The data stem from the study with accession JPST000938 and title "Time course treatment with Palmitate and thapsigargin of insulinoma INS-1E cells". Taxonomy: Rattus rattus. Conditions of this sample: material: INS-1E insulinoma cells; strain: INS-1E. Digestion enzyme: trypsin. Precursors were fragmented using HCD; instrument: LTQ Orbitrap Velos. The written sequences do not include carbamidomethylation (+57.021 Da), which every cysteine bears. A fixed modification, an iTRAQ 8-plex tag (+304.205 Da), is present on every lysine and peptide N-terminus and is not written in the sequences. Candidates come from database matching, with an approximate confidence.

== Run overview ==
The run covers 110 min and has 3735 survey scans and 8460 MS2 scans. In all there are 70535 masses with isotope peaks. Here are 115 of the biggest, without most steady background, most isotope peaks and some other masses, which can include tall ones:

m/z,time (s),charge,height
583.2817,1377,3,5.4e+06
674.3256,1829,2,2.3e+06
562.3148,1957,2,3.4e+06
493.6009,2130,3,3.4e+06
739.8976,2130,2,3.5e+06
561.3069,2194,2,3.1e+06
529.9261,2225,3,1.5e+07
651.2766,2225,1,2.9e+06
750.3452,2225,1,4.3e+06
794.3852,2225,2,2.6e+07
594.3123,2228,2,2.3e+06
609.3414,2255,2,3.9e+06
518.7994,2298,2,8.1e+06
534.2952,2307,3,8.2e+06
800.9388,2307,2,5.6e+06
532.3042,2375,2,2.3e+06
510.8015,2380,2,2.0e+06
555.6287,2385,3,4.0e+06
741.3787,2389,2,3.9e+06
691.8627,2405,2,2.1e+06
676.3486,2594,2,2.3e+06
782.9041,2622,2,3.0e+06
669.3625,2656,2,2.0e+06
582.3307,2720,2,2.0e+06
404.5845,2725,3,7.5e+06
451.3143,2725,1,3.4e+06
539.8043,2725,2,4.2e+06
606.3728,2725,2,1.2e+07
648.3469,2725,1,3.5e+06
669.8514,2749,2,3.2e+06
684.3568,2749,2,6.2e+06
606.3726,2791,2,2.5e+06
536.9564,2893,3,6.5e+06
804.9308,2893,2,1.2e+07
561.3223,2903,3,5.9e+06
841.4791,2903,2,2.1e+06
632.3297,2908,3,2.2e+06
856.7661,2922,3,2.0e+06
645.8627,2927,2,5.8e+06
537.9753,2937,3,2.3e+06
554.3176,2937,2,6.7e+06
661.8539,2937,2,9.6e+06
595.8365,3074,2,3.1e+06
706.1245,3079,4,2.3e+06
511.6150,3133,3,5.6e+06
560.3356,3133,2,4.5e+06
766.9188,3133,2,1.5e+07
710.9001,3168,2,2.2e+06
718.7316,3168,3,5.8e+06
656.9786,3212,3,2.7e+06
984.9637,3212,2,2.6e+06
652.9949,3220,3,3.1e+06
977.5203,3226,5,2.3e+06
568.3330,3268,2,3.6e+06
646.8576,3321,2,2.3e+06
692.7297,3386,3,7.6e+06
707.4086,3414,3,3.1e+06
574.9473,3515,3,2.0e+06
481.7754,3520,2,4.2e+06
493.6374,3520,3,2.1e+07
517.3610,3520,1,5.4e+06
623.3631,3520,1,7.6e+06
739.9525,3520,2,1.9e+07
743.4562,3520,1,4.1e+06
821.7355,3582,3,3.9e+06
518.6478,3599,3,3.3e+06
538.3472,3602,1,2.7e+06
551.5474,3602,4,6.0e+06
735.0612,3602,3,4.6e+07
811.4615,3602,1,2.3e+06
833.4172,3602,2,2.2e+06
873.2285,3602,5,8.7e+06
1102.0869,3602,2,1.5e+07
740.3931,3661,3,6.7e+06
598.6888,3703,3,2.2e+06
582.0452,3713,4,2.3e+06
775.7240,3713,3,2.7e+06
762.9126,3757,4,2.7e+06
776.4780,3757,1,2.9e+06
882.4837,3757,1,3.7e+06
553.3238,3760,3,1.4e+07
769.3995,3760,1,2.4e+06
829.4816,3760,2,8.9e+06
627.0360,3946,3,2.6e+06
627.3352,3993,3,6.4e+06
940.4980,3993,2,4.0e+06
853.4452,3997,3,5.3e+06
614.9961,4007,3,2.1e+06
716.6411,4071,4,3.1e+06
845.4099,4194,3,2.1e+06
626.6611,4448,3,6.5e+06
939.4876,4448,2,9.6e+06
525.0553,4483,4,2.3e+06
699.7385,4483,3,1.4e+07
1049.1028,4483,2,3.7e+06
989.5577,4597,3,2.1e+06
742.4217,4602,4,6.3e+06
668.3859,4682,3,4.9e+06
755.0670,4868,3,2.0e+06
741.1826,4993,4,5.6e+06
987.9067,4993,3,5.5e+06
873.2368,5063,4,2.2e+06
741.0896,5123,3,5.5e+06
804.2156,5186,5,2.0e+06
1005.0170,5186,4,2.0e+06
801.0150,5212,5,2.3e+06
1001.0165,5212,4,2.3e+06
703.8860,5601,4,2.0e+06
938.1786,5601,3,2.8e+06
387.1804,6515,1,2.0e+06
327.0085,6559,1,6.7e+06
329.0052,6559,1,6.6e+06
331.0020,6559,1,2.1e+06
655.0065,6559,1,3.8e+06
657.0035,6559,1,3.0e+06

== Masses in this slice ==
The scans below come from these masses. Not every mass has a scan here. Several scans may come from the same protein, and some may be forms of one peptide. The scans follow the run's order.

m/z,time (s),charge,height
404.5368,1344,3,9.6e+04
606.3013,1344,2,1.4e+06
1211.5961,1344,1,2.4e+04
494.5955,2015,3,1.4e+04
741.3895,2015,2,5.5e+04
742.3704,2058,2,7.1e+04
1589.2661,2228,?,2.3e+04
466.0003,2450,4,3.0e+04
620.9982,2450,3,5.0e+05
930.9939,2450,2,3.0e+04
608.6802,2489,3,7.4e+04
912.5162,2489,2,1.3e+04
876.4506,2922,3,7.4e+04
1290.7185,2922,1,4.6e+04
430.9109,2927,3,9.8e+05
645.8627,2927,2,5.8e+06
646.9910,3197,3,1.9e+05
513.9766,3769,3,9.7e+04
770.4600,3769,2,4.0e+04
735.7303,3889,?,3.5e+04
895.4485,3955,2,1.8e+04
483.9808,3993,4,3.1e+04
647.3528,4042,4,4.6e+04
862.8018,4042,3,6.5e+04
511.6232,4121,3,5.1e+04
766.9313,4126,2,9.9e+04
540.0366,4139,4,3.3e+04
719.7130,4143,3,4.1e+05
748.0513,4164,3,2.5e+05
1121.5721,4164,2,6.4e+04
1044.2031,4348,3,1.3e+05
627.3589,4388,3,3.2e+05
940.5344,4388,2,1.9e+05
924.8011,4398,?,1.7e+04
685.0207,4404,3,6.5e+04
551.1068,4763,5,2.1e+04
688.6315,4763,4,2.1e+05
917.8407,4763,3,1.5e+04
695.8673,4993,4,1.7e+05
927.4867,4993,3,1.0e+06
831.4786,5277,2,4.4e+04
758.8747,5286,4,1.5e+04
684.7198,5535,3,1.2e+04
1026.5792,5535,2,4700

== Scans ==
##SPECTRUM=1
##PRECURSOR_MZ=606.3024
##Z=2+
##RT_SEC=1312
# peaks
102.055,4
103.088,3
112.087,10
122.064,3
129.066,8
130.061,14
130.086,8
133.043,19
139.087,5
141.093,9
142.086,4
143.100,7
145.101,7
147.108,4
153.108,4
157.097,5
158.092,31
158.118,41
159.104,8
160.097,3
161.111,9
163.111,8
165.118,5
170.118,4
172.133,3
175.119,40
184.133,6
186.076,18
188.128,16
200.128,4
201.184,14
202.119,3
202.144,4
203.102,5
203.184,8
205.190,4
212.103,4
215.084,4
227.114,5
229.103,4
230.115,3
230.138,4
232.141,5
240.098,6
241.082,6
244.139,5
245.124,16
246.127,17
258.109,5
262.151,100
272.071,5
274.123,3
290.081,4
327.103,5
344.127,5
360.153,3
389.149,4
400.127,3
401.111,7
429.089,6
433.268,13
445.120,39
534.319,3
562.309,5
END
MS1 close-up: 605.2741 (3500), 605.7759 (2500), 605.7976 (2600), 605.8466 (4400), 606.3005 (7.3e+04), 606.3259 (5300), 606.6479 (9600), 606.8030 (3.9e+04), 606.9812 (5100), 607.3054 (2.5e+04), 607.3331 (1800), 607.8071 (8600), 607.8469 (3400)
Rank 1: QECLDSR (98%)
Source protein: Proteasome subunit alpha type-1 (Psma1, P18420, Rattus norvegicus)
Matched peaks: 102.06 is immonium E, 112.09 is immonium R-NH3, 133.04 is immonium C(cam), 158.09 is y1-NH3+, 175.12 is y1+, 244.14 is y2-H2O+, 245.12 is y2-NH3+, 262.15 is y2+, 360.15 is y3-NH3+, 389.15 is int CLD, 433.27 is b1+, 534.32 is a2+, 562.31 is b2+

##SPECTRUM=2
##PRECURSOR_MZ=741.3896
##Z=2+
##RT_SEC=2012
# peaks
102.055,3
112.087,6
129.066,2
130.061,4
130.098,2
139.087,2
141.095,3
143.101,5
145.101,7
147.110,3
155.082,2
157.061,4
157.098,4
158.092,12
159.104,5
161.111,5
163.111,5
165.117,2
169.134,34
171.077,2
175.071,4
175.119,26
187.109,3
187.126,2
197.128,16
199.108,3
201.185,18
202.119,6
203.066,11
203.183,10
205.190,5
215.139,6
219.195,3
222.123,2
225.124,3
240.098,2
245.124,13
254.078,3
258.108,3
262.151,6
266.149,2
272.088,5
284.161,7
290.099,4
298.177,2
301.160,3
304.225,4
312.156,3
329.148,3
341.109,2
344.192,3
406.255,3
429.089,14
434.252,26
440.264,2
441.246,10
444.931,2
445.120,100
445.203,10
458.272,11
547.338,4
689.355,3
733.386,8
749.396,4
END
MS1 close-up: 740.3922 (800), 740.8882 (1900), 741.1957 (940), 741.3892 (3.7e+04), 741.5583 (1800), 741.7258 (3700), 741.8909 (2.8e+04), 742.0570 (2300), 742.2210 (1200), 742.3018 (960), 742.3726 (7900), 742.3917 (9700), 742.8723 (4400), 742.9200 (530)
Rank 1: EISDSSTPVSR (99%)
Source protein: UDP-glucose:glycoprotein glucosyltransferase 1 (Uggt1, Q9JLA3, Rattus norvegicus)
Matched peaks: 102.06 is immonium E, 112.09 is immonium R-NH3, 158.09 is y1-NH3+, 175.12 is y1+, 245.12 is y2-NH3+, 262.15 is y2+, 266.15 is int PVS-H2O, 272.09 is int SDS-H2O, 284.16 is int PVS, 290.10 is int SDS, 298.18 is int TPV, 344.19 is y3-NH3+, 406.26 is a1+, 434.25 is b1+, 440.26 is y4-H2O+, 441.25 is y4-NH3+, 458.27 is y4+, 547.34 is b2+, 733.39 is y7+, 749.40 is b4+

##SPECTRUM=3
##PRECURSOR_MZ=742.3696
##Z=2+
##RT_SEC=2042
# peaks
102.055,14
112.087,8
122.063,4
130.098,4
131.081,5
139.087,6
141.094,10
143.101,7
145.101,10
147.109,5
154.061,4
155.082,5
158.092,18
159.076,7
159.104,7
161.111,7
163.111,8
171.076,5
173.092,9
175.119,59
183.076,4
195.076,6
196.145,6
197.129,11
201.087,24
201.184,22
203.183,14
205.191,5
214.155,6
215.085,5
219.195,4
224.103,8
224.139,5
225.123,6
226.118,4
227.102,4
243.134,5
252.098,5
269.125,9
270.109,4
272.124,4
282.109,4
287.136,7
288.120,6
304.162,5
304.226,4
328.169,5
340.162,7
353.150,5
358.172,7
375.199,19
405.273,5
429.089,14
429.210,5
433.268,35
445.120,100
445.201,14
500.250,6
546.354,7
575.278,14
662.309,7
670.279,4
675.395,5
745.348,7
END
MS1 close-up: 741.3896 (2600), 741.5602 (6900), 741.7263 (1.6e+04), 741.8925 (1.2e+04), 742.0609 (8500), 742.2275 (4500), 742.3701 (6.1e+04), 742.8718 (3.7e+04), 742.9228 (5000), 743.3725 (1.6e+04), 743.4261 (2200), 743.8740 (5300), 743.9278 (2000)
Rank 1: QLEM[Oxidation]SAEAER (99%)
Source protein: Plectin (Plec, P30427, Rattus norvegicus)
Matched peaks: 102.06 is immonium E, 112.09 is immonium R-NH3, 158.09 is y1-NH3+, 175.12 is y1+, 270.11 is int SAE-H2O, 272.12 is int AEA, 287.14 is y2-NH3+, 288.12 is int SAE, 304.16 is y2+, 358.17 is y3-NH3+, 375.20 is y3+, 405.27 is a1+, 433.27 is b1+, 546.35 is b2+, 575.28 is y5+, 662.31 is y6+, 675.40 is b3+, 745.35 is y7-CH4SO+

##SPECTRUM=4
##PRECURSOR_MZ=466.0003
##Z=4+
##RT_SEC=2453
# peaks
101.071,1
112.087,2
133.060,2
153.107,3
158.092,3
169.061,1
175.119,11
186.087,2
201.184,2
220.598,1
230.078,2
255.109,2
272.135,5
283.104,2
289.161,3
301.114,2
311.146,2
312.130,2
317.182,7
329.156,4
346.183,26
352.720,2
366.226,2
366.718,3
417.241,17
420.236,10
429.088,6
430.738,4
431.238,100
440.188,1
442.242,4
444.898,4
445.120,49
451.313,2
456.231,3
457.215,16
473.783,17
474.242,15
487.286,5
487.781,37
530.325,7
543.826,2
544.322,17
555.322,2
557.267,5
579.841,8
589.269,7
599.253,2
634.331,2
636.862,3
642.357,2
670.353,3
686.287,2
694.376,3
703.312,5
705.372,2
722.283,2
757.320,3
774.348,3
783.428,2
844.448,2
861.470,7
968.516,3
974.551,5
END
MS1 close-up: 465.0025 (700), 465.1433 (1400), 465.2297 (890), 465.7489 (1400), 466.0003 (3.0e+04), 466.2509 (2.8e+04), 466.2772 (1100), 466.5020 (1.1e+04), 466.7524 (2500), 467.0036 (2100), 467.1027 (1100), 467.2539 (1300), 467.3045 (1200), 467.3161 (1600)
Rank 1: N[Deamidated]GRVEIIANDQGNR (99%)
Source protein: Endoplasmic reticulum chaperone BiP (Hspa5, P06761, Rattus norvegicus)
Matched peaks: 101.07 is immonium Q, 112.09 is immonium R-NH3, 158.09 is y1-NH3+, 175.12 is y1+, 186.09 is int AN, 230.08 is int ND, 272.14 is y2-NH3+, 289.16 is y2+, 301.11 is int AND, 317.18 is b3++, 329.16 is y3-NH3+, 346.18 is y3+, 366.72 is b4++, 420.24 is b1+, 431.24 is b5++, 442.24 is int GRVE, 456.23 is y4-H2O+, 457.22 is y4-NH3+, 474.24 is y4+, 487.78 is b6++, 544.32 is b7++, 579.84 is b8++, 589.27 is y5+, 636.86 is b9++, 686.29 is y6-NH3+, 694.38 is b10++, 703.31 is y6+, 757.32 is y7-NH3+, 774.35 is y7+, 844.45 is b5-NH3+, 861.47 is b5+, 974.55 is b6+

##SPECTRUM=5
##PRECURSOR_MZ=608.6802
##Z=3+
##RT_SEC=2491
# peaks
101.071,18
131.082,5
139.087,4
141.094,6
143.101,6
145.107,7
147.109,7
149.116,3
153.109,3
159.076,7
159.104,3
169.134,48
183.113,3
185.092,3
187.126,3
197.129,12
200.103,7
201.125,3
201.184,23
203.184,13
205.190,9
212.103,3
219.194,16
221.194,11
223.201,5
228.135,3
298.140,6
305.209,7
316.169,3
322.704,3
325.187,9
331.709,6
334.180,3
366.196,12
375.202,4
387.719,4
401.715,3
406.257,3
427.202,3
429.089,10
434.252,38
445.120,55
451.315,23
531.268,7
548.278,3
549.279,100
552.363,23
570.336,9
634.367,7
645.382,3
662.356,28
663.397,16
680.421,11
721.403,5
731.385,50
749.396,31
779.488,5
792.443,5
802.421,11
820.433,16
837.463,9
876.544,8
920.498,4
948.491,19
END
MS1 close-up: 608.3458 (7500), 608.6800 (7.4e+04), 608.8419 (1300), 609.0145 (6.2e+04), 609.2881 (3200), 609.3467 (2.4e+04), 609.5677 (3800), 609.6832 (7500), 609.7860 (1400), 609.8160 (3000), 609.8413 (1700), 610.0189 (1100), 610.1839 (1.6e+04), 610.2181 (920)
Rank 1: EDLSAQPVQTK (99%)
Source protein: Tight junction protein ZO-1 (Tjp1, A0A0G2K2P5, Rattus norvegicus)
Matched peaks: 101.07 is immonium Q, 131.08 is int SA-CO, 159.08 is int SA, 169.13 is int PV-CO, 183.11 is int LS-H2O, 197.13 is int PV, 200.10 is int AQ, 201.13 is int LS, 228.14 is int VQ, 305.21 is intact tag, 325.19 is int QPV, 331.71 is y3-H2O++, 406.26 is a1+, 434.25 is b1+, 451.32 is y1+, 531.27 is b2-H2O+, 549.28 is b2+, 552.36 is y2+, 634.37 is a3+, 662.36 is b3+, 663.40 is y3-NH3+, 680.42 is y3+, 721.40 is a4+, 731.39 is b4-H2O+, 749.40 is b4+, 779.49 is y4+, 792.44 is a5+, 802.42 is b5-H2O+, 820.43 is b5+, 876.54 is y5+, 920.50 is a6+, 948.49 is b6+

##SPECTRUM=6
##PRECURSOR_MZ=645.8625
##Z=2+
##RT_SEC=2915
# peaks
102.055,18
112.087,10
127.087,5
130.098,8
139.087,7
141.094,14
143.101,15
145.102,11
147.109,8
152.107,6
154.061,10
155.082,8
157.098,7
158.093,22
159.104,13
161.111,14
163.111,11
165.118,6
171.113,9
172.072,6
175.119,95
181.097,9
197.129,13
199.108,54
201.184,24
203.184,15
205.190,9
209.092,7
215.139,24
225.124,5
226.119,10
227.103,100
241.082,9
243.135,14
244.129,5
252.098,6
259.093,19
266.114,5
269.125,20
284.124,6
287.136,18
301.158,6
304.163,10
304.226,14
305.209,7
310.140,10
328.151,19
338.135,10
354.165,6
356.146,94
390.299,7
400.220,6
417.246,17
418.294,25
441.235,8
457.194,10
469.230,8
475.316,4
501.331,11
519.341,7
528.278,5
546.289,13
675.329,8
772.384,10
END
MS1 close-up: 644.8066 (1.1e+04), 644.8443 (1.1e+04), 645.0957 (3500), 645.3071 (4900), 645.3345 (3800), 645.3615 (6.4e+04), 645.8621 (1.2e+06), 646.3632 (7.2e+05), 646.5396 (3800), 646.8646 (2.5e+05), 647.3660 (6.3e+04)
Rank 1: LTPEEIER (99%)
Source protein: Endoplasmic reticulum chaperone BiP (Hspa5, P06761, Rattus norvegicus)
Matched peaks: 102.06 is immonium E, 112.09 is immonium R-NH3, 158.09 is y1-NH3+, 175.12 is y1+, 287.14 is y2-NH3+, 304.16 is y2+, 305.21 is intact tag, 310.14 is int TPE-H2O, 328.15 is int TPE, 338.14 is int PEE-H2O, 356.15 is int PEE, 390.30 is a1+, 400.22 is y3-NH3+, 417.25 is y3+, 418.29 is b1+, 457.19 is int TPEE, 469.23 is int PEEI, 501.33 is b2-H2O+, 519.34 is b2+, 528.28 is y4-H2O+, 546.29 is y4+, 675.33 is y5+, 772.38 is y6+

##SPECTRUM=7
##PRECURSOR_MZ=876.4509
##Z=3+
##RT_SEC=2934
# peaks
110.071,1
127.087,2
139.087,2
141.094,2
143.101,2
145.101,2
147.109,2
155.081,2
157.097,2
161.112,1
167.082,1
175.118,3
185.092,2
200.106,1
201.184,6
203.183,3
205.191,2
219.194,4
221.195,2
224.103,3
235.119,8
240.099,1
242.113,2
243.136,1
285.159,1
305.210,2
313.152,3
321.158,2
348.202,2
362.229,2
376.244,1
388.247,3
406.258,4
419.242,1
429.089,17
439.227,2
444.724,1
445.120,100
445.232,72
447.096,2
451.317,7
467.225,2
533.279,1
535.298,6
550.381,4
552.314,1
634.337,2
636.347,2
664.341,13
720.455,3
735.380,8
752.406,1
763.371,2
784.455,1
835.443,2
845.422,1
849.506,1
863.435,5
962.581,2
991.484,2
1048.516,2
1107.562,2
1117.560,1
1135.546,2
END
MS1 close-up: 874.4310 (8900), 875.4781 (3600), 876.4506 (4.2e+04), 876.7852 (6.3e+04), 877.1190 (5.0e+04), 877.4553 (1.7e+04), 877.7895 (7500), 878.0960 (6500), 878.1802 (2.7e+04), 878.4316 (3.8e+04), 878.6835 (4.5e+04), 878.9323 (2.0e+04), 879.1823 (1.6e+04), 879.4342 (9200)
Rank 1: TEEAQQGSPGPSGALESM[Oxidation]VK (99%)
Source protein: Kinesin family member 13B (Kif13b, A0ABK0LK29, Rattus norvegicus)
Matched peaks: 305.21 is intact tag, 406.26 is b1+, 451.32 is y1+, 535.30 is b2+, 550.38 is y2+, 636.35 is a3+, 664.34 is b3+, 720.46 is y4-CH4SO+, 735.38 is b4+, 784.46 is y4+, 835.44 is a5+, 845.42 is b5-H2O+, 863.44 is b5+, 962.58 is y6-CH4SO+, 991.48 is b6+, 1048.52 is b7+, 1107.56 is a8+, 1135.55 is b8+

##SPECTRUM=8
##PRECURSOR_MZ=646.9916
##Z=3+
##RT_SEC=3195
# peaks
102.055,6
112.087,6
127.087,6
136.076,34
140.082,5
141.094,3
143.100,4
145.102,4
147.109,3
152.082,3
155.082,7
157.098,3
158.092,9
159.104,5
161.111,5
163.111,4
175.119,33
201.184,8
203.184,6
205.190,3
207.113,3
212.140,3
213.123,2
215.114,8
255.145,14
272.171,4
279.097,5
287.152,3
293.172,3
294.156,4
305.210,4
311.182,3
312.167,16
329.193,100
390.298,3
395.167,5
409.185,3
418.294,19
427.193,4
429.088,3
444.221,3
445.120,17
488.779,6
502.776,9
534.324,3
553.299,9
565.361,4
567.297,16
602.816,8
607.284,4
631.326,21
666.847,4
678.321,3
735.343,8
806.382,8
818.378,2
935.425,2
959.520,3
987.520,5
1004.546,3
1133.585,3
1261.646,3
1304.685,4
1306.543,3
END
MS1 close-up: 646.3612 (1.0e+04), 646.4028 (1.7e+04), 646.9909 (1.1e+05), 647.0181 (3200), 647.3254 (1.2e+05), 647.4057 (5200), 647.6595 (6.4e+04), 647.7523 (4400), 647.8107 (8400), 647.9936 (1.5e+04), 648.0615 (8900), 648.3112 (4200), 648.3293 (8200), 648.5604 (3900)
Rank 1: IFRD[Dehydrated]GEEAGAYDGPR (55%) / IFRDGE[Dehydrated]EAGAYDGPR (30%)
Source protein: Protein disulfide-isomerase A3 (Pdia3, P11598, Rattus norvegicus)
Matched peaks, assuming the first: 102.06 is immonium E, 112.09 is immonium R-NH3, 127.09 is int GP-CO, 136.08 is immonium Y, 155.08 is int GP, 158.09 is y1-NH3+, 175.12 is y1+, 255.15 is y2-NH3+, 272.17 is y2+, 279.10 is int YD, 305.21 is intact tag, 311.18 is y3-H2O+, 312.17 is y3-NH3+, 329.19 is y3+, 390.30 is a1+, 418.29 is b1+, 427.19 is y4-NH3+, 444.22 is y4+, 502.78 is b6++, 565.36 is b2+, 567.30 is b7++, 602.82 is b8++, 607.28 is y5+, 631.33 is b9++, 666.85 is b10++, 678.32 is y6+, 735.34 is y7+, 806.38 is y8+, 935.43 is y9+, 987.52 is b6-NH3+, 1004.55 is b6+, 1133.59 is b7+, 1261.65 is b9+

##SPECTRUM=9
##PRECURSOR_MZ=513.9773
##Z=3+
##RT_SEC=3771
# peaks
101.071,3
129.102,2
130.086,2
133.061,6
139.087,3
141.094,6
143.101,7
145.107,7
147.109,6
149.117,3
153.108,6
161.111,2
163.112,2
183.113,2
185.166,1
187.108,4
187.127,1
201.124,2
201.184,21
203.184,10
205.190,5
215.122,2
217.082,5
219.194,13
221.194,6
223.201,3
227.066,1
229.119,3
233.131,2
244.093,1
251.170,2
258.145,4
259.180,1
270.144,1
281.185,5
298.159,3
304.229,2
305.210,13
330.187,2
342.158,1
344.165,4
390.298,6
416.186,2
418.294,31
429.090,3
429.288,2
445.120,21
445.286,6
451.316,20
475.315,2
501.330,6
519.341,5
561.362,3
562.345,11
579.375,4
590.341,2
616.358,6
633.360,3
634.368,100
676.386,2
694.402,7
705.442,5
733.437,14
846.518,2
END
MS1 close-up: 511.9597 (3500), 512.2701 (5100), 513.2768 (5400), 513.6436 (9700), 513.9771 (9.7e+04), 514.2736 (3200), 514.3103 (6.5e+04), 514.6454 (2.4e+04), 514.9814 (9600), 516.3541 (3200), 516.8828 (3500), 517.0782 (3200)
Rank 1: ITDVLDQK (99%)
Source protein: RUN and FYVE domain-containing protein 1 (Rufy1, F1LR42, Rattus norvegicus)
Matched peaks: 101.07 is immonium Q, 201.12 is int LD-CO, 217.08 is int TD, 229.12 is int LD, 244.09 is int DQ, 305.21 is intact tag, 390.30 is a1+, 418.29 is b1+, 451.32 is y1+, 501.33 is b2-H2O+, 519.34 is b2+, 561.36 is y2-H2O+, 562.35 is y2-NH3+, 579.38 is y2+, 616.36 is b3-H2O+, 634.37 is b3+, 676.39 is y3-H2O+, 694.40 is y3+, 705.44 is a4+, 733.44 is b4+, 846.52 is b5+

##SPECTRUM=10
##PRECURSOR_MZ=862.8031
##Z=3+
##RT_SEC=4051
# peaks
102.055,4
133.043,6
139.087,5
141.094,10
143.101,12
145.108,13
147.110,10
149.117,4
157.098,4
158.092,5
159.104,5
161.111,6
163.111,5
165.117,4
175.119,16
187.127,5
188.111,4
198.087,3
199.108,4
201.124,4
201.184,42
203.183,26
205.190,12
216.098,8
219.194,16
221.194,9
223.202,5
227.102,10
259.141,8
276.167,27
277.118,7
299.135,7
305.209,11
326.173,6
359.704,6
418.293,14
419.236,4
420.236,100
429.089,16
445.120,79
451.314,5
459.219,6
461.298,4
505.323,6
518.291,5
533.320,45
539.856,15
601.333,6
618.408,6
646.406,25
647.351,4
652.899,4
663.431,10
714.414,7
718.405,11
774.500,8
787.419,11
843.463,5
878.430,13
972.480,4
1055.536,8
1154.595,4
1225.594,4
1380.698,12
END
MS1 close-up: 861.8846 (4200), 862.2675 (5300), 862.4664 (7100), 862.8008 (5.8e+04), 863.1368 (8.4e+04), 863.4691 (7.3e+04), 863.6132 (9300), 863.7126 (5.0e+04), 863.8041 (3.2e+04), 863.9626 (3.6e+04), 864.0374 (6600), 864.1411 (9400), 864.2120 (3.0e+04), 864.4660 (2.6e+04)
Rank 1: DILKPEVM[Oxidation]EEIM[Oxidation]LETR (99%)
Source protein: Exosome complex component RRP4 (Exosc2, A6JU28, Rattus norvegicus)
Matched peaks: 102.06 is immonium E, 158.09 is y1-NH3+, 175.12 is y1+, 259.14 is y2-NH3+, 276.17 is y2+, 305.21 is intact tag, 326.17 is int PEV, 420.24 is b1+, 505.32 is a2+, 518.29 is y4+, 533.32 is b2+, 539.86 is b4++, 601.33 is y5-CH4SO+, 618.41 is a3+, 646.41 is b3+, 652.90 is b6++, 714.41 is y6-CH4SO+, 843.46 is y7-CH4SO+

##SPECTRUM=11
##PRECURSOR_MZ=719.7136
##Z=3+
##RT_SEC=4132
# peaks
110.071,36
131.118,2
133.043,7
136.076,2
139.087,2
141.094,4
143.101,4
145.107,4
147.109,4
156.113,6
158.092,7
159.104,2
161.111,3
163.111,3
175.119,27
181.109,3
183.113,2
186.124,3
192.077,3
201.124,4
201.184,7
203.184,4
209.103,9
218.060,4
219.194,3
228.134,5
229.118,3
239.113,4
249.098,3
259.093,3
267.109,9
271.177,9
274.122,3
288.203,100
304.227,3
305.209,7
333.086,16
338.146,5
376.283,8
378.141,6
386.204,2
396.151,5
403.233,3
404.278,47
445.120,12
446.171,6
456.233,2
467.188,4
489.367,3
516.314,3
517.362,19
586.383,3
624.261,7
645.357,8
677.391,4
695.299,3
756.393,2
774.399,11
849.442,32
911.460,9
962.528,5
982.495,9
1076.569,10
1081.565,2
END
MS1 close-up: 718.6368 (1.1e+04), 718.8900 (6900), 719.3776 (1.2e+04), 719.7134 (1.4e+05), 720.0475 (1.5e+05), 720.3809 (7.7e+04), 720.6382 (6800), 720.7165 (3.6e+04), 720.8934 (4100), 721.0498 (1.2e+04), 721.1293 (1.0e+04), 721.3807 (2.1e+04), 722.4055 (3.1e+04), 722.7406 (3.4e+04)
Rank 1: VLCGDLNVAHEEIDLR (99%)
Source protein: DNA repair nuclease/redox regulator APEX1 (Apex1, P43138, Rattus norvegicus)
Matched peaks: 110.07 is immonium H, 133.04 is immonium C(cam), 158.09 is y1-NH3+, 175.12 is y1+, 181.11 is int AH-CO, 201.12 is int DL-CO, 209.10 is int AH, 218.06 is int CG, 228.13 is int LN, 229.12 is int DL, 239.11 is int HE-CO, 249.10 is int HE-H2O, 259.09 is int EE, 267.11 is int HE, 271.18 is y2-NH3+, 274.12 is int LC, 288.20 is y2+, 305.21 is intact tag, 333.09 is int CGD, 338.15 is int AHE, 376.28 is a1+, 378.14 is int HEE-H2O, 386.20 is y3-NH3+, 396.15 is int HEE, 403.23 is y3+, 404.28 is b1+, 446.17 is int LCGD, 456.23 is y7++, 467.19 is int AHEE, 489.37 is a2+, 516.31 is y4+, 517.36 is b2+, 645.36 is y5+, 677.39 is b3+, 756.39 is y6-H2O+, 774.40 is y6+, 849.44 is b5+, 911.46 is y7+, 962.53 is b6+, 982.50 is y8+, 1076.57 is b7+, 1081.57 is y9+

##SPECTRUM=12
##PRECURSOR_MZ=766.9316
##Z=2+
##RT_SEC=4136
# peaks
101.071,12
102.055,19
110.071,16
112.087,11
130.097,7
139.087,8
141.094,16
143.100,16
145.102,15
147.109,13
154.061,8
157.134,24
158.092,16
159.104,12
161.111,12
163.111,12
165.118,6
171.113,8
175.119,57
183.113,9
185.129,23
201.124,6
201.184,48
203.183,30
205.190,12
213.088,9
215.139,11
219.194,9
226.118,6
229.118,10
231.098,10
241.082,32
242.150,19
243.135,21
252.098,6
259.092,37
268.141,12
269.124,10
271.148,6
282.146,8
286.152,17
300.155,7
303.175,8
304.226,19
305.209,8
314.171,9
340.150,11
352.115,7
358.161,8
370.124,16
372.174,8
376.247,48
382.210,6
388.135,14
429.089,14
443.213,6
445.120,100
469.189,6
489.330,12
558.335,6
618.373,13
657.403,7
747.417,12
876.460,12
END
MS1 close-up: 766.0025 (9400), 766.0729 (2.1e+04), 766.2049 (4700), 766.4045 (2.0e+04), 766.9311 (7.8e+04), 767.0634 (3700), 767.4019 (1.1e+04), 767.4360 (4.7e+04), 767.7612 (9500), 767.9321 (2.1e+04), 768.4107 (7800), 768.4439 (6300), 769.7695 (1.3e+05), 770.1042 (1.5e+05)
Rank 1: ALEEEVAALQR (99%)
Source protein: Centromere protein P (Cenpp, A0A1W2Q6F6, Rattus norvegicus)
Matched peaks: 101.07 is immonium Q, 102.06 is immonium E, 112.09 is immonium R-NH3, 158.09 is y1-NH3+, 175.12 is y1+, 242.15 is int VAA, 282.15 is int EVA-H2O, 286.15 is y2-NH3+, 300.16 is int EVA, 303.18 is y2+, 305.21 is intact tag, 340.15 is int EEV-H2O, 358.16 is int EEV, 370.12 is int EEE-H2O, 372.17 is int LEE, 376.25 is b1+, 388.14 is int EEE, 489.33 is b2+, 558.34 is y5+, 618.37 is b3+, 657.40 is y6+, 747.42 is b4+, 876.46 is b5+

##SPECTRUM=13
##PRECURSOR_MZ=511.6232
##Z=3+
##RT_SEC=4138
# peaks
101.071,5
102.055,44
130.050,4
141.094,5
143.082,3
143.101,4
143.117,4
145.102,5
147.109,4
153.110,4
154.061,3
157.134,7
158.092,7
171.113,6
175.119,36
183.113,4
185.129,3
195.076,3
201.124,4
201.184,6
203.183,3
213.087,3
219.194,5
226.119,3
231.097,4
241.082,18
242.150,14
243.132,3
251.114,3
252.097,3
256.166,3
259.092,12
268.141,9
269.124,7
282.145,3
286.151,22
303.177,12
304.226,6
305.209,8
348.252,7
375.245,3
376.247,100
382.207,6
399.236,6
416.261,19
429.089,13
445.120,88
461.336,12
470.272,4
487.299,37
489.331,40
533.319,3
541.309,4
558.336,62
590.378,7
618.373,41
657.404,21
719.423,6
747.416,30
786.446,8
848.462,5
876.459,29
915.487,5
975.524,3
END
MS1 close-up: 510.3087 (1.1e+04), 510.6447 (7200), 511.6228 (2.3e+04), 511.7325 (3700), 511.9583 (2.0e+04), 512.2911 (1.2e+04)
Same neutral mass as scan 12, at another charge and at about the same time. Recurring here: scan 12's b2+, b3+, b4+, b5+, y1+, y2+, y5+ and y6+.
Rank 1: ALEEEVAALQR (99%)
Source protein: Centromere protein P (Cenpp, A0A1W2Q6F6, Rattus norvegicus)
Matched peaks: 101.07 is immonium Q, 102.06 is immonium E, 143.08 is int AA, 143.12 is int VA-CO, 157.13 is int AL-CO, 158.09 is y1-NH3+, 171.11 is int VA, 175.12 is y1+, 185.13 is int AL, 231.10 is int EE-CO, 241.08 is int EE-H2O, 242.15 is int LQ, 243.13 is int LE, 256.17 is int AAL, 259.09 is int EE, 286.15 is y2-NH3+, 303.18 is y2+, 305.21 is intact tag, 348.25 is a1+, 376.25 is b1+, 399.24 is y3-NH3+, 416.26 is y3+, 461.34 is a2+, 470.27 is y4-NH3+, 487.30 is y4+, 489.33 is b2+, 541.31 is y5-NH3+, 558.34 is y5+, 590.38 is a3+, 618.37 is b3+, 657.40 is y6+, 719.42 is a4+, 747.42 is b4+, 786.45 is y7+, 848.46 is a5+, 876.46 is b5+, 915.49 is y8+, 975.52 is b6+

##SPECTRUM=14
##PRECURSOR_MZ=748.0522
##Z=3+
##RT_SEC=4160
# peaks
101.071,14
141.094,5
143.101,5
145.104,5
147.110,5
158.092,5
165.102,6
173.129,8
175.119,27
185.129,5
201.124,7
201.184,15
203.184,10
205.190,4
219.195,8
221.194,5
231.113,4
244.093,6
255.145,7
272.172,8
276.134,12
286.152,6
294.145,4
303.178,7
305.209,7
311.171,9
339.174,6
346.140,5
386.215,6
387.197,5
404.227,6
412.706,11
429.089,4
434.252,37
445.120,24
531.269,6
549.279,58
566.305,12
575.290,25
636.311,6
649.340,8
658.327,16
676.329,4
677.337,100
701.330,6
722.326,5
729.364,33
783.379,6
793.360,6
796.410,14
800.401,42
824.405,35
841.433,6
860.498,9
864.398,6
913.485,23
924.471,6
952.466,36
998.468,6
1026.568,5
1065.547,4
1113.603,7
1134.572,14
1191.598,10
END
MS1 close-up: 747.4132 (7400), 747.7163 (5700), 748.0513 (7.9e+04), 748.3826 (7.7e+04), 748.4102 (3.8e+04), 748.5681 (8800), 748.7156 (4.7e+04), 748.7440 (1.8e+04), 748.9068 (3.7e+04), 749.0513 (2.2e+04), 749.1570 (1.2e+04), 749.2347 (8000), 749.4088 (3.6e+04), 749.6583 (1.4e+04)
Rank 1: EDQFQLSLLAAM[Oxidation]GNTQR (99%)
Source protein: Coatomer subunit beta (Copb1, P23514, Rattus norvegicus)
Matched peaks: 101.07 is immonium Q, 158.09 is y1-NH3+, 173.13 is int LS-CO, 175.12 is y1+, 185.13 is int LA, 201.12 is int LS, 244.09 is int DQ, 276.13 is int QF, 286.15 is y2-NH3+, 303.18 is y2+, 305.21 is intact tag, 386.22 is y3-H2O+, 387.20 is y3-NH3+, 404.23 is y3+, 434.25 is b1+, 531.27 is b2-H2O+, 549.28 is b2+, 575.29 is y5+, 649.34 is a3+, 658.33 is y6-CH4SO+, 677.34 is b3+, 722.33 is y6+, 729.36 is y7-CH4SO+, 793.36 is y7+, 796.41 is a4+, 800.40 is y8-CH4SO+, 824.41 is b4+, 864.40 is y8+, 913.49 is y9-CH4SO+, 924.47 is a5+, 952.47 is b5+, 1026.57 is y10-CH4SO+, 1065.55 is b6+, 1113.60 is y11-CH4SO+, 1134.57 is b7-H2O+

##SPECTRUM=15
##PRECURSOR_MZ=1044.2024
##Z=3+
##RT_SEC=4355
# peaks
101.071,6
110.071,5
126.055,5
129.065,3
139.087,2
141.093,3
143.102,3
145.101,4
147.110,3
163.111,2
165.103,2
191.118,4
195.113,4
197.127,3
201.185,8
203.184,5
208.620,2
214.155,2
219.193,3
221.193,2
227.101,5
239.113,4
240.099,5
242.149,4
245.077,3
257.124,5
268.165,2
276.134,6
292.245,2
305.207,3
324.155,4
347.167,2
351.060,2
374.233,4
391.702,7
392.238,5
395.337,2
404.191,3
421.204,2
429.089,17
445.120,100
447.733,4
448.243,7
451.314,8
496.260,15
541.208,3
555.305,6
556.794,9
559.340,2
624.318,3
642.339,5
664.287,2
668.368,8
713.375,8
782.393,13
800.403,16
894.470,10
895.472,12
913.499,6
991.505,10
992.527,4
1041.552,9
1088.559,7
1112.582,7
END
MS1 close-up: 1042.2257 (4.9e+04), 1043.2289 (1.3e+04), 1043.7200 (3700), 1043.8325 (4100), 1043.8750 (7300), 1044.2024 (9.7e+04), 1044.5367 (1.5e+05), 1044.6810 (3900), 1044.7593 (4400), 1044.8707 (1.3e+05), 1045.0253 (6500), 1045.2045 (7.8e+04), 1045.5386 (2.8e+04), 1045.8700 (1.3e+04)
Rank 1: SYSASIQAFQQIAVDEPPPEGCK (99%)
Source protein: UDP-glucose:glycoprotein glucosyltransferase 1 (Uggt1, Q9JLA3, Rattus norvegicus)
Matched peaks: 101.07 is immonium Q, 305.21 is intact tag, 324.16 is int EPP, 347.17 is int QAF, 392.24 is b1+, 404.19 is int FQQ, 421.20 is int EPPP, 447.73 is y5++, 451.31 is y1+, 496.26 is y6++, 541.21 is int PPEGC, 555.31 is b2+, 624.32 is b3-H2O+, 642.34 is b3+, 668.37 is y3+, 713.38 is b4+, 782.39 is b5-H2O+, 800.40 is b5+, 894.47 is y5+, 895.47 is b6-H2O+, 913.50 is b6+, 991.51 is y6+, 1041.55 is b7+, 1088.56 is y7+, 1112.58 is b8+

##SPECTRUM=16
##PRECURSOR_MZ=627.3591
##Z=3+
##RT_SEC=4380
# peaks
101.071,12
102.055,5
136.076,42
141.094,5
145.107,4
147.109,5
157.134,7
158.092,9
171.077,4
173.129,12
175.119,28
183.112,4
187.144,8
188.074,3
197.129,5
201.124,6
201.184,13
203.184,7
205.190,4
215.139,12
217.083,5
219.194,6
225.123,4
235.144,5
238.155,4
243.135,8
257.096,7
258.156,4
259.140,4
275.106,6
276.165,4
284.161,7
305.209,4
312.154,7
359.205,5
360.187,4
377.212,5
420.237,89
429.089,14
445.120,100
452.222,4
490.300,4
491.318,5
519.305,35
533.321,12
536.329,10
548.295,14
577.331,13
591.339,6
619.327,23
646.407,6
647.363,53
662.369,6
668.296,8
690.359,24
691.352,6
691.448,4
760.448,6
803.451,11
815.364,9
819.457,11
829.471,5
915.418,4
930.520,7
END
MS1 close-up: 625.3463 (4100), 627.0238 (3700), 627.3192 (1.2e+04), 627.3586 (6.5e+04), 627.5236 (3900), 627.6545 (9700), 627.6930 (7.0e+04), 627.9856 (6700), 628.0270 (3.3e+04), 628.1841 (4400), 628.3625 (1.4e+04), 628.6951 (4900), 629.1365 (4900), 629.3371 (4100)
Rank 1: DVQLSTIELSITTR (99%)
Source protein: Acylglycerol kinase, mitochondrial (Agk, D3Z9L0, Rattus norvegicus)
Matched peaks: 101.07 is immonium Q, 102.06 is immonium E, 158.09 is y1-NH3+, 175.12 is y1+, 258.16 is y2-H2O+, 259.14 is y2-NH3+, 276.17 is y2+, 305.21 is intact tag, 359.21 is y3-H2O+, 360.19 is y3-NH3+, 377.21 is y3+, 420.24 is b1+, 490.30 is y4+, 491.32 is a2+, 519.31 is b2+, 577.33 is y5+, 647.36 is b3+, 760.45 is b4+, 819.46 is y7+, 829.47 is b5-H2O+, 930.52 is b6-H2O+

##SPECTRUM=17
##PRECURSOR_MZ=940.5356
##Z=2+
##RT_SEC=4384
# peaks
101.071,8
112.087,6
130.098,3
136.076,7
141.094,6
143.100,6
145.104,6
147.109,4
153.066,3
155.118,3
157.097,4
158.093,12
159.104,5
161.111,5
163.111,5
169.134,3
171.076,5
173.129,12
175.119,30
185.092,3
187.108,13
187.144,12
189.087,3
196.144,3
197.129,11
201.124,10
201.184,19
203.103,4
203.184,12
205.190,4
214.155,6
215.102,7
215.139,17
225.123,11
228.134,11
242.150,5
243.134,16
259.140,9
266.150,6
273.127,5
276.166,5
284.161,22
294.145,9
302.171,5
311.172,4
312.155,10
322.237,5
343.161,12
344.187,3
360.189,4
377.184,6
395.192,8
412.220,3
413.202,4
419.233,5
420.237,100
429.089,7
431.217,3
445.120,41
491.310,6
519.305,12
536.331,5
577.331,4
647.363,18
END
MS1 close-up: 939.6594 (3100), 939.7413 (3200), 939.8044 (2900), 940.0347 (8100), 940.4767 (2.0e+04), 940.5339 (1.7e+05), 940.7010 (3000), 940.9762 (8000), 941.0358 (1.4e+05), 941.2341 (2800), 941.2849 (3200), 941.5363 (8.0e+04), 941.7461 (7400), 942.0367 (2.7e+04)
Same neutral mass as scan 16, in a different charge state and at about the same time. The peaks in common include scan 16's b1+, b2+, b3+, y1+, y2+ and y5+.
Rank 1: DVQLSTIELSITTR (90%)
Source protein: Acylglycerol kinase, mitochondrial (Agk, D3Z9L0, Rattus norvegicus)
Matched peaks: 101.07 is immonium Q, 112.09 is immonium R-NH3, 158.09 is y1-NH3+, 175.12 is y1+, 259.14 is y2-NH3+, 276.17 is y2+, 284.16 is int LST-H2O, 302.17 is int LST, 360.19 is y3-NH3+, 420.24 is b1+, 431.22 is int STIE, 491.31 is a2+, 519.31 is b2+, 577.33 is y5+, 647.36 is b3+

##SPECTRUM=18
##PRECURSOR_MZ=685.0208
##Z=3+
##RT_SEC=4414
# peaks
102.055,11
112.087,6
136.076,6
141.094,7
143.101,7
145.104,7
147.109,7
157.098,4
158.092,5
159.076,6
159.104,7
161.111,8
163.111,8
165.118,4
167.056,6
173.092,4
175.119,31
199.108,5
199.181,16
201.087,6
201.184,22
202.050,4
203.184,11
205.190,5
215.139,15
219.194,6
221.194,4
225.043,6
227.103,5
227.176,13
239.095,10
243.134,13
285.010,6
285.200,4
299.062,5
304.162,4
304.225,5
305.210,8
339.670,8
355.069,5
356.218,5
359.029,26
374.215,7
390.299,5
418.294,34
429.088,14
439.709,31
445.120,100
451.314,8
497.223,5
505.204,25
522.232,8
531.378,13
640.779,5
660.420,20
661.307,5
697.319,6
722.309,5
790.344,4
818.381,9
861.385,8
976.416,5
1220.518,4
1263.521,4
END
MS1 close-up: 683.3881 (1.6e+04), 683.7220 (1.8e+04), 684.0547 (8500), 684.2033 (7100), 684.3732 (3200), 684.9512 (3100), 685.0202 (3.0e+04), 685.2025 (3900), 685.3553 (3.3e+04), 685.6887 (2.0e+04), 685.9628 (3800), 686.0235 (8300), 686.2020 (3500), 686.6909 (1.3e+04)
Rank 1: LLEISAEDAERW[Dioxidation]ER (90%)
Source protein: Pre-mRNA-splicing factor SYF2 (Syf2, Q4QRB2, Rattus norvegicus)
Matched peaks: 102.06 is immonium E, 112.09 is immonium R-NH3, 158.09 is y1-NH3+, 175.12 is y1+, 304.16 is y2+, 305.21 is intact tag, 339.67 is y4++, 356.22 is int LEI, 390.30 is a1+, 418.29 is b1+, 439.71 is y6++, 497.22 is y7++, 505.20 is y3-NH3+, 522.23 is y3+, 531.38 is b2+, 640.78 is y10++, 660.42 is b3+, 661.31 is y4-NH3+, 697.32 is y11++, 790.34 is y5-NH3+, 818.38 is y13++, 861.39 is y6-NH3+, 976.42 is y7-NH3+, 1263.52 is y10-NH3+

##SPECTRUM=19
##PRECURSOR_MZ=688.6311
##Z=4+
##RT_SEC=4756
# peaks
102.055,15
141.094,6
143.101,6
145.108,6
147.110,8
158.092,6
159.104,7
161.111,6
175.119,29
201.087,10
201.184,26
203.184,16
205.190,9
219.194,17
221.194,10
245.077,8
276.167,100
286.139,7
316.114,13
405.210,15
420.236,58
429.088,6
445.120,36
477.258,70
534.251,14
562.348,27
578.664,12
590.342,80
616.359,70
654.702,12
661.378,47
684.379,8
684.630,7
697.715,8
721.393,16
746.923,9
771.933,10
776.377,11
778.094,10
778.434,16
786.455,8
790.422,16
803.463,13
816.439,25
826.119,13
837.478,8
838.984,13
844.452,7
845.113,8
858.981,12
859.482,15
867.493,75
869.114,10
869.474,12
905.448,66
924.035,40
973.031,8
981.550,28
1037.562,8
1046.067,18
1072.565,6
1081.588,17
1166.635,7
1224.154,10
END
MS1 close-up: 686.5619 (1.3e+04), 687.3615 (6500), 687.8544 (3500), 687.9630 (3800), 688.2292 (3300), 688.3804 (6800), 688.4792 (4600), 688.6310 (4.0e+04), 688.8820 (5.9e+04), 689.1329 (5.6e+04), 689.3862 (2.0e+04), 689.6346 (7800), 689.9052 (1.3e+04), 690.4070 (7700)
Rank 1: DGLAEDLGALKQRLEEETR (99%)
Source protein: Peripherin (Prph, P21807, Rattus norvegicus)
Matched peaks: 102.06 is immonium E, 158.09 is y1-NH3+, 175.12 is y1+, 201.09 is int AE, 245.08 is int ED, 276.17 is y2+, 286.14 is int DLG, 316.11 is int AED, 405.21 is y3+, 420.24 is b1+, 477.26 is b2+, 534.25 is y4+, 562.35 is a3+, 578.66 is y12+++, 590.34 is b3+, 616.36 is y13+++, 654.70 is y14+++, 661.38 is b4+, 684.38 is precursor-NH3++++, 684.63 is precursor-NH3++++ isotope, 697.72 is y15+++, 721.39 is y16+++, 746.92 is y9++, 776.38 is y6+, 778.09 is y18+++, 778.43 is y18+++ isotope, 790.42 is b5+, 803.46 is y10++, 826.12 is b17+++, 837.48 is b11-H2O++, 838.98 is y11++, 858.98 is y12-NH3++, 859.48 is y12-NH3++ isotope, 867.49 is y12++, 905.45 is b6+, 924.04 is y13++, 973.03 is y14-NH3++, 981.55 is y14++, 1037.56 is y15-NH3++, 1046.07 is y15++, 1081.59 is y16++, 1166.64 is y18++

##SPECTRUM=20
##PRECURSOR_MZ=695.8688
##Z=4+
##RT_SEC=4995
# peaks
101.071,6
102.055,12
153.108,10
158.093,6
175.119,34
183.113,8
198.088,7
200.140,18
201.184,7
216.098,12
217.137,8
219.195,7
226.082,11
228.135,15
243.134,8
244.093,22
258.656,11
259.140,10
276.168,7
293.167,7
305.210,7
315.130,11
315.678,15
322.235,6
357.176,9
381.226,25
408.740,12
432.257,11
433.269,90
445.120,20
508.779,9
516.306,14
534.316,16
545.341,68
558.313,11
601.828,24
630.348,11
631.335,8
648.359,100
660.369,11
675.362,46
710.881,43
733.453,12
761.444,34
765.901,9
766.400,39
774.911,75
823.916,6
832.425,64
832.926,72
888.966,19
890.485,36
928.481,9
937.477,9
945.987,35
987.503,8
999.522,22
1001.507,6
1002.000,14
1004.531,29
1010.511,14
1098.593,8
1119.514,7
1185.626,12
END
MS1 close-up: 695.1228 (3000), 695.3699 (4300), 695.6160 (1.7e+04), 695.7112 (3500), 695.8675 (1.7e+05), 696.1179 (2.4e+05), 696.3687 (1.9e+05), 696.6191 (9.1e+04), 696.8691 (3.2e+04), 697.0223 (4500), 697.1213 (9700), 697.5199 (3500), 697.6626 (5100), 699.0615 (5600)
Rank 1: QTNLENLDQAFSVAERDLGVTR (99%)
Source protein: Plectin (Plec, P30427, Rattus norvegicus)
Matched peaks: 101.07 is immonium Q, 102.06 is immonium E, 158.09 is y1-NH3+, 175.12 is y1+, 198.09 is int TN-H2O, 200.14 is int NL-CO, 216.10 is int TN, 226.08 is int EN-H2O, 228.14 is int NL, 243.13 is int LE, 244.09 is int EN, 259.14 is y2-NH3+, 276.17 is y2+, 305.21 is intact tag, 315.13 is int DQA, 357.18 is int NLE, 408.74 is y7++, 432.26 is y4+, 433.27 is b1+, 508.78 is y9++, 516.31 is b2-H2O+, 534.32 is b2+, 545.34 is y5+, 558.31 is y10++, 601.83 is y11++, 630.35 is b3-H2O+, 631.34 is b3-NH3+, 648.36 is b3+, 660.37 is y6+, 675.36 is y12++, 710.88 is y13++, 733.45 is a4+, 761.44 is b4+, 765.90 is y14-H2O++, 766.40 is y14-NH3++, 774.91 is y14++, 823.92 is y15-NH3++, 832.43 is y15++, 832.93 is y15++ isotope, 888.97 is y16++, 890.49 is b5+, 928.48 is y8-NH3+, 937.48 is y17-NH3++, 945.99 is y17++, 987.50 is b6-NH3+, 999.52 is y9-NH3+, 1001.51 is y18-H2O++, 1002.00 is y18-NH3++, 1004.53 is b6+, 1010.51 is y18++, 1098.59 is y10-NH3+, 1185.63 is y11-NH3+

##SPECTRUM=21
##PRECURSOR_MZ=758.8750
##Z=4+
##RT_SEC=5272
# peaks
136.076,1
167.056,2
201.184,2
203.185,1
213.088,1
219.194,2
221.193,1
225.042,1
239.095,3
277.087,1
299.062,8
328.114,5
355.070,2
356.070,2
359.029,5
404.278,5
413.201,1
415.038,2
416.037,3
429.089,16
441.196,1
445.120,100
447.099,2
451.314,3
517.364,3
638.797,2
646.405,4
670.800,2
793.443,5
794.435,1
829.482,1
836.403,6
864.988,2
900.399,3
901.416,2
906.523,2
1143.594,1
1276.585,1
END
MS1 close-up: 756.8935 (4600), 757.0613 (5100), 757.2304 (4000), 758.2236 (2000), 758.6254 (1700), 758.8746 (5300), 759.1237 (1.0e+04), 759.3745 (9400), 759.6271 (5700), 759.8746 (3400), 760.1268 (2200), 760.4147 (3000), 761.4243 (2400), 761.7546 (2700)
Rank 1: VIEM[Oxidation]IQNCLASLPDDLPHSEAGM[Oxidation]R (90%)
Source protein: Mediator of RNA polymerase II transcription subunit 7 (Med7, A6HDR5, Rattus norvegicus)
Matched peaks: 404.28 is b1+, 517.36 is b2+, 638.80 is y12-CH4SO++, 646.41 is b3+, 670.80 is y12++, 793.44 is b4+, 794.44 is b4+ isotope, 836.40 is y8-CH4SO+, 900.40 is y8+, 901.42 is y8+ isotope, 906.52 is b5+, 1276.59 is y12-CH4SO+

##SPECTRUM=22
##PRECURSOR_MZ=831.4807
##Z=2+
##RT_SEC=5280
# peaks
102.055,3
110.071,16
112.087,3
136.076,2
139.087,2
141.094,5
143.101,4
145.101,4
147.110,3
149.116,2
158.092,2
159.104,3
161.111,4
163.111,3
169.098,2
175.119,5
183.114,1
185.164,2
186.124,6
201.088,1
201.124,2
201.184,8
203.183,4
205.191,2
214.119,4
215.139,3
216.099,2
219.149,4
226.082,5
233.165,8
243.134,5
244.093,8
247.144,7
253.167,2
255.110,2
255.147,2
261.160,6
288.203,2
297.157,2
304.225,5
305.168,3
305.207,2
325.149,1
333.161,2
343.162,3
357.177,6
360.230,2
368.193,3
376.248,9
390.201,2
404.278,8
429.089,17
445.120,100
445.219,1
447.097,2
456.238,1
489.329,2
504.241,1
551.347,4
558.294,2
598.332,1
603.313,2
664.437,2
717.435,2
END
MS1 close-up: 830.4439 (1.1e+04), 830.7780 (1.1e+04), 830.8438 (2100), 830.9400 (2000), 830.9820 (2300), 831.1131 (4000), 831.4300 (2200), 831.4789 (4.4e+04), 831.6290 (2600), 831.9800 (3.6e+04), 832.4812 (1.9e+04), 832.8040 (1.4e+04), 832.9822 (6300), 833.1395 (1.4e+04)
Rank 1: unidentified

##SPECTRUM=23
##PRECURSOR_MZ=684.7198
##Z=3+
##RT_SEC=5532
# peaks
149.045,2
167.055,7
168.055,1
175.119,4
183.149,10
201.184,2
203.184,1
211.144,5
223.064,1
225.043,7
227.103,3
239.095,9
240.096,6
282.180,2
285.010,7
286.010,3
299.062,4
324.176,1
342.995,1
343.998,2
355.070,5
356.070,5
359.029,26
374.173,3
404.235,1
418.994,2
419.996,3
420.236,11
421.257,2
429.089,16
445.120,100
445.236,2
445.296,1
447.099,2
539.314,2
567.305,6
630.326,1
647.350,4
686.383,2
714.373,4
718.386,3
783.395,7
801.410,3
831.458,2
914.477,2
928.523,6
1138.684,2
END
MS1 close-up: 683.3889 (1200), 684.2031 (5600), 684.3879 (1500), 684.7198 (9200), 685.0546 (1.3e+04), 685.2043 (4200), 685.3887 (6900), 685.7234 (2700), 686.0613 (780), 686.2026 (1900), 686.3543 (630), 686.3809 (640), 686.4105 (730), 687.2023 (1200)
Rank 1: DFFSLPLPLAPEFVR (99%)
Source protein: BMP/retinoic acid-inducible neural-specific protein 2 (Brinp2, Q8K1M8, Rattus norvegicus)
Matched peaks: 175.12 is y1+, 282.18 is int PLA, 324.18 is y5++, 374.17 is int PEF, 404.24 is y3-NH3+, 420.24 is b1+, 421.26 is y3+, 539.31 is a2+, 567.31 is b2+, 630.33 is y5-NH3+, 647.35 is y5+, 686.38 is a3+, 714.37 is b3+, 718.39 is y6+, 783.40 is b4-H2O+, 801.41 is b4+, 831.46 is y7+, 914.48 is b5+, 928.52 is y8+, 1138.68 is y10+

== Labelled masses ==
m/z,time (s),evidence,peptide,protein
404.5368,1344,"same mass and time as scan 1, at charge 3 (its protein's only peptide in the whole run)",QECLDSR,Psma1 (rests on one peptide)
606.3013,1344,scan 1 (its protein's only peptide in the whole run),QECLDSR,Psma1 (rests on one peptide)
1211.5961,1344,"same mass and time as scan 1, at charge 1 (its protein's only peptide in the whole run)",QECLDSR,Psma1 (rests on one peptide)
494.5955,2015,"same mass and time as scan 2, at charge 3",EISDSSTPVSR,Uggt1
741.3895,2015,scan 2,EISDSSTPVSR,Uggt1
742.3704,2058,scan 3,QLEM[Oxidation]SAEAER,Plec
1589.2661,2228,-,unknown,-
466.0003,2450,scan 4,N[Deamidated]GRVEIIANDQGNR,Hspa5
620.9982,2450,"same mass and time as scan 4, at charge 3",N[Deamidated]GRVEIIANDQGNR,Hspa5
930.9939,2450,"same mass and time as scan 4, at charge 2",N[Deamidated]GRVEIIANDQGNR,Hspa5
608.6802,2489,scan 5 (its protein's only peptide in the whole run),EDLSAQPVQTK,Tjp1 (rests on one peptide)
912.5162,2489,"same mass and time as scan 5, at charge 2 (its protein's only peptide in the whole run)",EDLSAQPVQTK,Tjp1 (rests on one peptide)
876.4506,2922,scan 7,TEEAQQGSPGPSGALESM[Oxidation]VK,Kif13b
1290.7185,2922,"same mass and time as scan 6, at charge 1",LTPEEIER,Hspa5
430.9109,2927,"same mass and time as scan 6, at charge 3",LTPEEIER,Hspa5
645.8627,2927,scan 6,LTPEEIER,Hspa5
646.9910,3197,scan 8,IFRD[Dehydrated]GEEAGAYDGPR (site uncertain),Pdia3
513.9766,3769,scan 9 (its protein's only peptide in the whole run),ITDVLDQK,Rufy1 (rests on one peptide)
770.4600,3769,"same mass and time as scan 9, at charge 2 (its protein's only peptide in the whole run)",ITDVLDQK,Rufy1 (rests on one peptide)
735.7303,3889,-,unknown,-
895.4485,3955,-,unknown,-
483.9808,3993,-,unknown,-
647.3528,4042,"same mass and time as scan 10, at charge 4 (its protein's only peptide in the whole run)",DILKPEVM[Oxidation]EEIM[Oxidation]LETR,Exosc2 (rests on one peptide)
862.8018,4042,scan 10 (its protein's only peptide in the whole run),DILKPEVM[Oxidation]EEIM[Oxidation]LETR,Exosc2 (rests on one peptide)
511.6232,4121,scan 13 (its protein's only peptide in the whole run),ALEEEVAALQR,Cenpp (rests on one peptide)
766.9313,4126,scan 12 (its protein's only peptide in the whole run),ALEEEVAALQR,Cenpp (rests on one peptide)
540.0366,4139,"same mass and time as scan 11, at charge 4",VLCGDLNVAHEEIDLR,Apex1
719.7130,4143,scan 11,VLCGDLNVAHEEIDLR,Apex1
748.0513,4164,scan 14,EDQFQLSLLAAM[Oxidation]GNTQR,Copb1
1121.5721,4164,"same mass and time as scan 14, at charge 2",EDQFQLSLLAAM[Oxidation]GNTQR,Copb1
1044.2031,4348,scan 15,SYSASIQAFQQIAVDEPPPEGCK,Uggt1
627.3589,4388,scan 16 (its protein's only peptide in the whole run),DVQLSTIELSITTR,Agk (rests on one peptide)
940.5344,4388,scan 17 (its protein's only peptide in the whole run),DVQLSTIELSITTR,Agk (rests on one peptide)
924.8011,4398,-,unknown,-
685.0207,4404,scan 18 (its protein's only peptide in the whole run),LLEISAEDAERW[Dioxidation]ER,Syf2 (rests on one peptide)
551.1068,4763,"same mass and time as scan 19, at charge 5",DGLAEDLGALKQRLEEETR,Prph
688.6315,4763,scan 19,DGLAEDLGALKQRLEEETR,Prph
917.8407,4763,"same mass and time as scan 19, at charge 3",DGLAEDLGALKQRLEEETR,Prph
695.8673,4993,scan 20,QTNLENLDQAFSVAERDLGVTR,Plec
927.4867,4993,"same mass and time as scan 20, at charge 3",QTNLENLDQAFSVAERDLGVTR,Plec
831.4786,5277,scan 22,unknown,-
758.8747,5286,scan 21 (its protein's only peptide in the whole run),VIEM[Oxidation]IQNCLASLPDDLPHSEAGM[Oxidation]R,Med7 (rests on one peptide)
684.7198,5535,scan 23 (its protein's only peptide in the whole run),DFFSLPLPLAPEFVR,Brinp2 (rests on one peptide)
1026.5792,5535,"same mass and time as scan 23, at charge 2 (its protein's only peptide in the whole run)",DFFSLPLPLAPEFVR,Brinp2 (rests on one peptide)

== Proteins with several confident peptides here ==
- Scans 2 and 15: 2 peptides of UDP-glucose:glycoprotein glucosyltransferase 1 (Uggt1, Q9JLA3, Rattus norvegicus). These scans cover residues 126-148 and 802-812 of its 1551 residues.
- Scans 3 and 20: 2 peptides of Plectin (Plec, P30427, Rattus norvegicus). These scans cover residues 356-377 and 2515-2524 of its 4687 residues.
- Scans 4 and 6: 2 peptides of Endoplasmic reticulum chaperone BiP (Hspa5, P06761, Rattus norvegicus). These scans cover residues 47-60 and 533-540 of its 654 residues.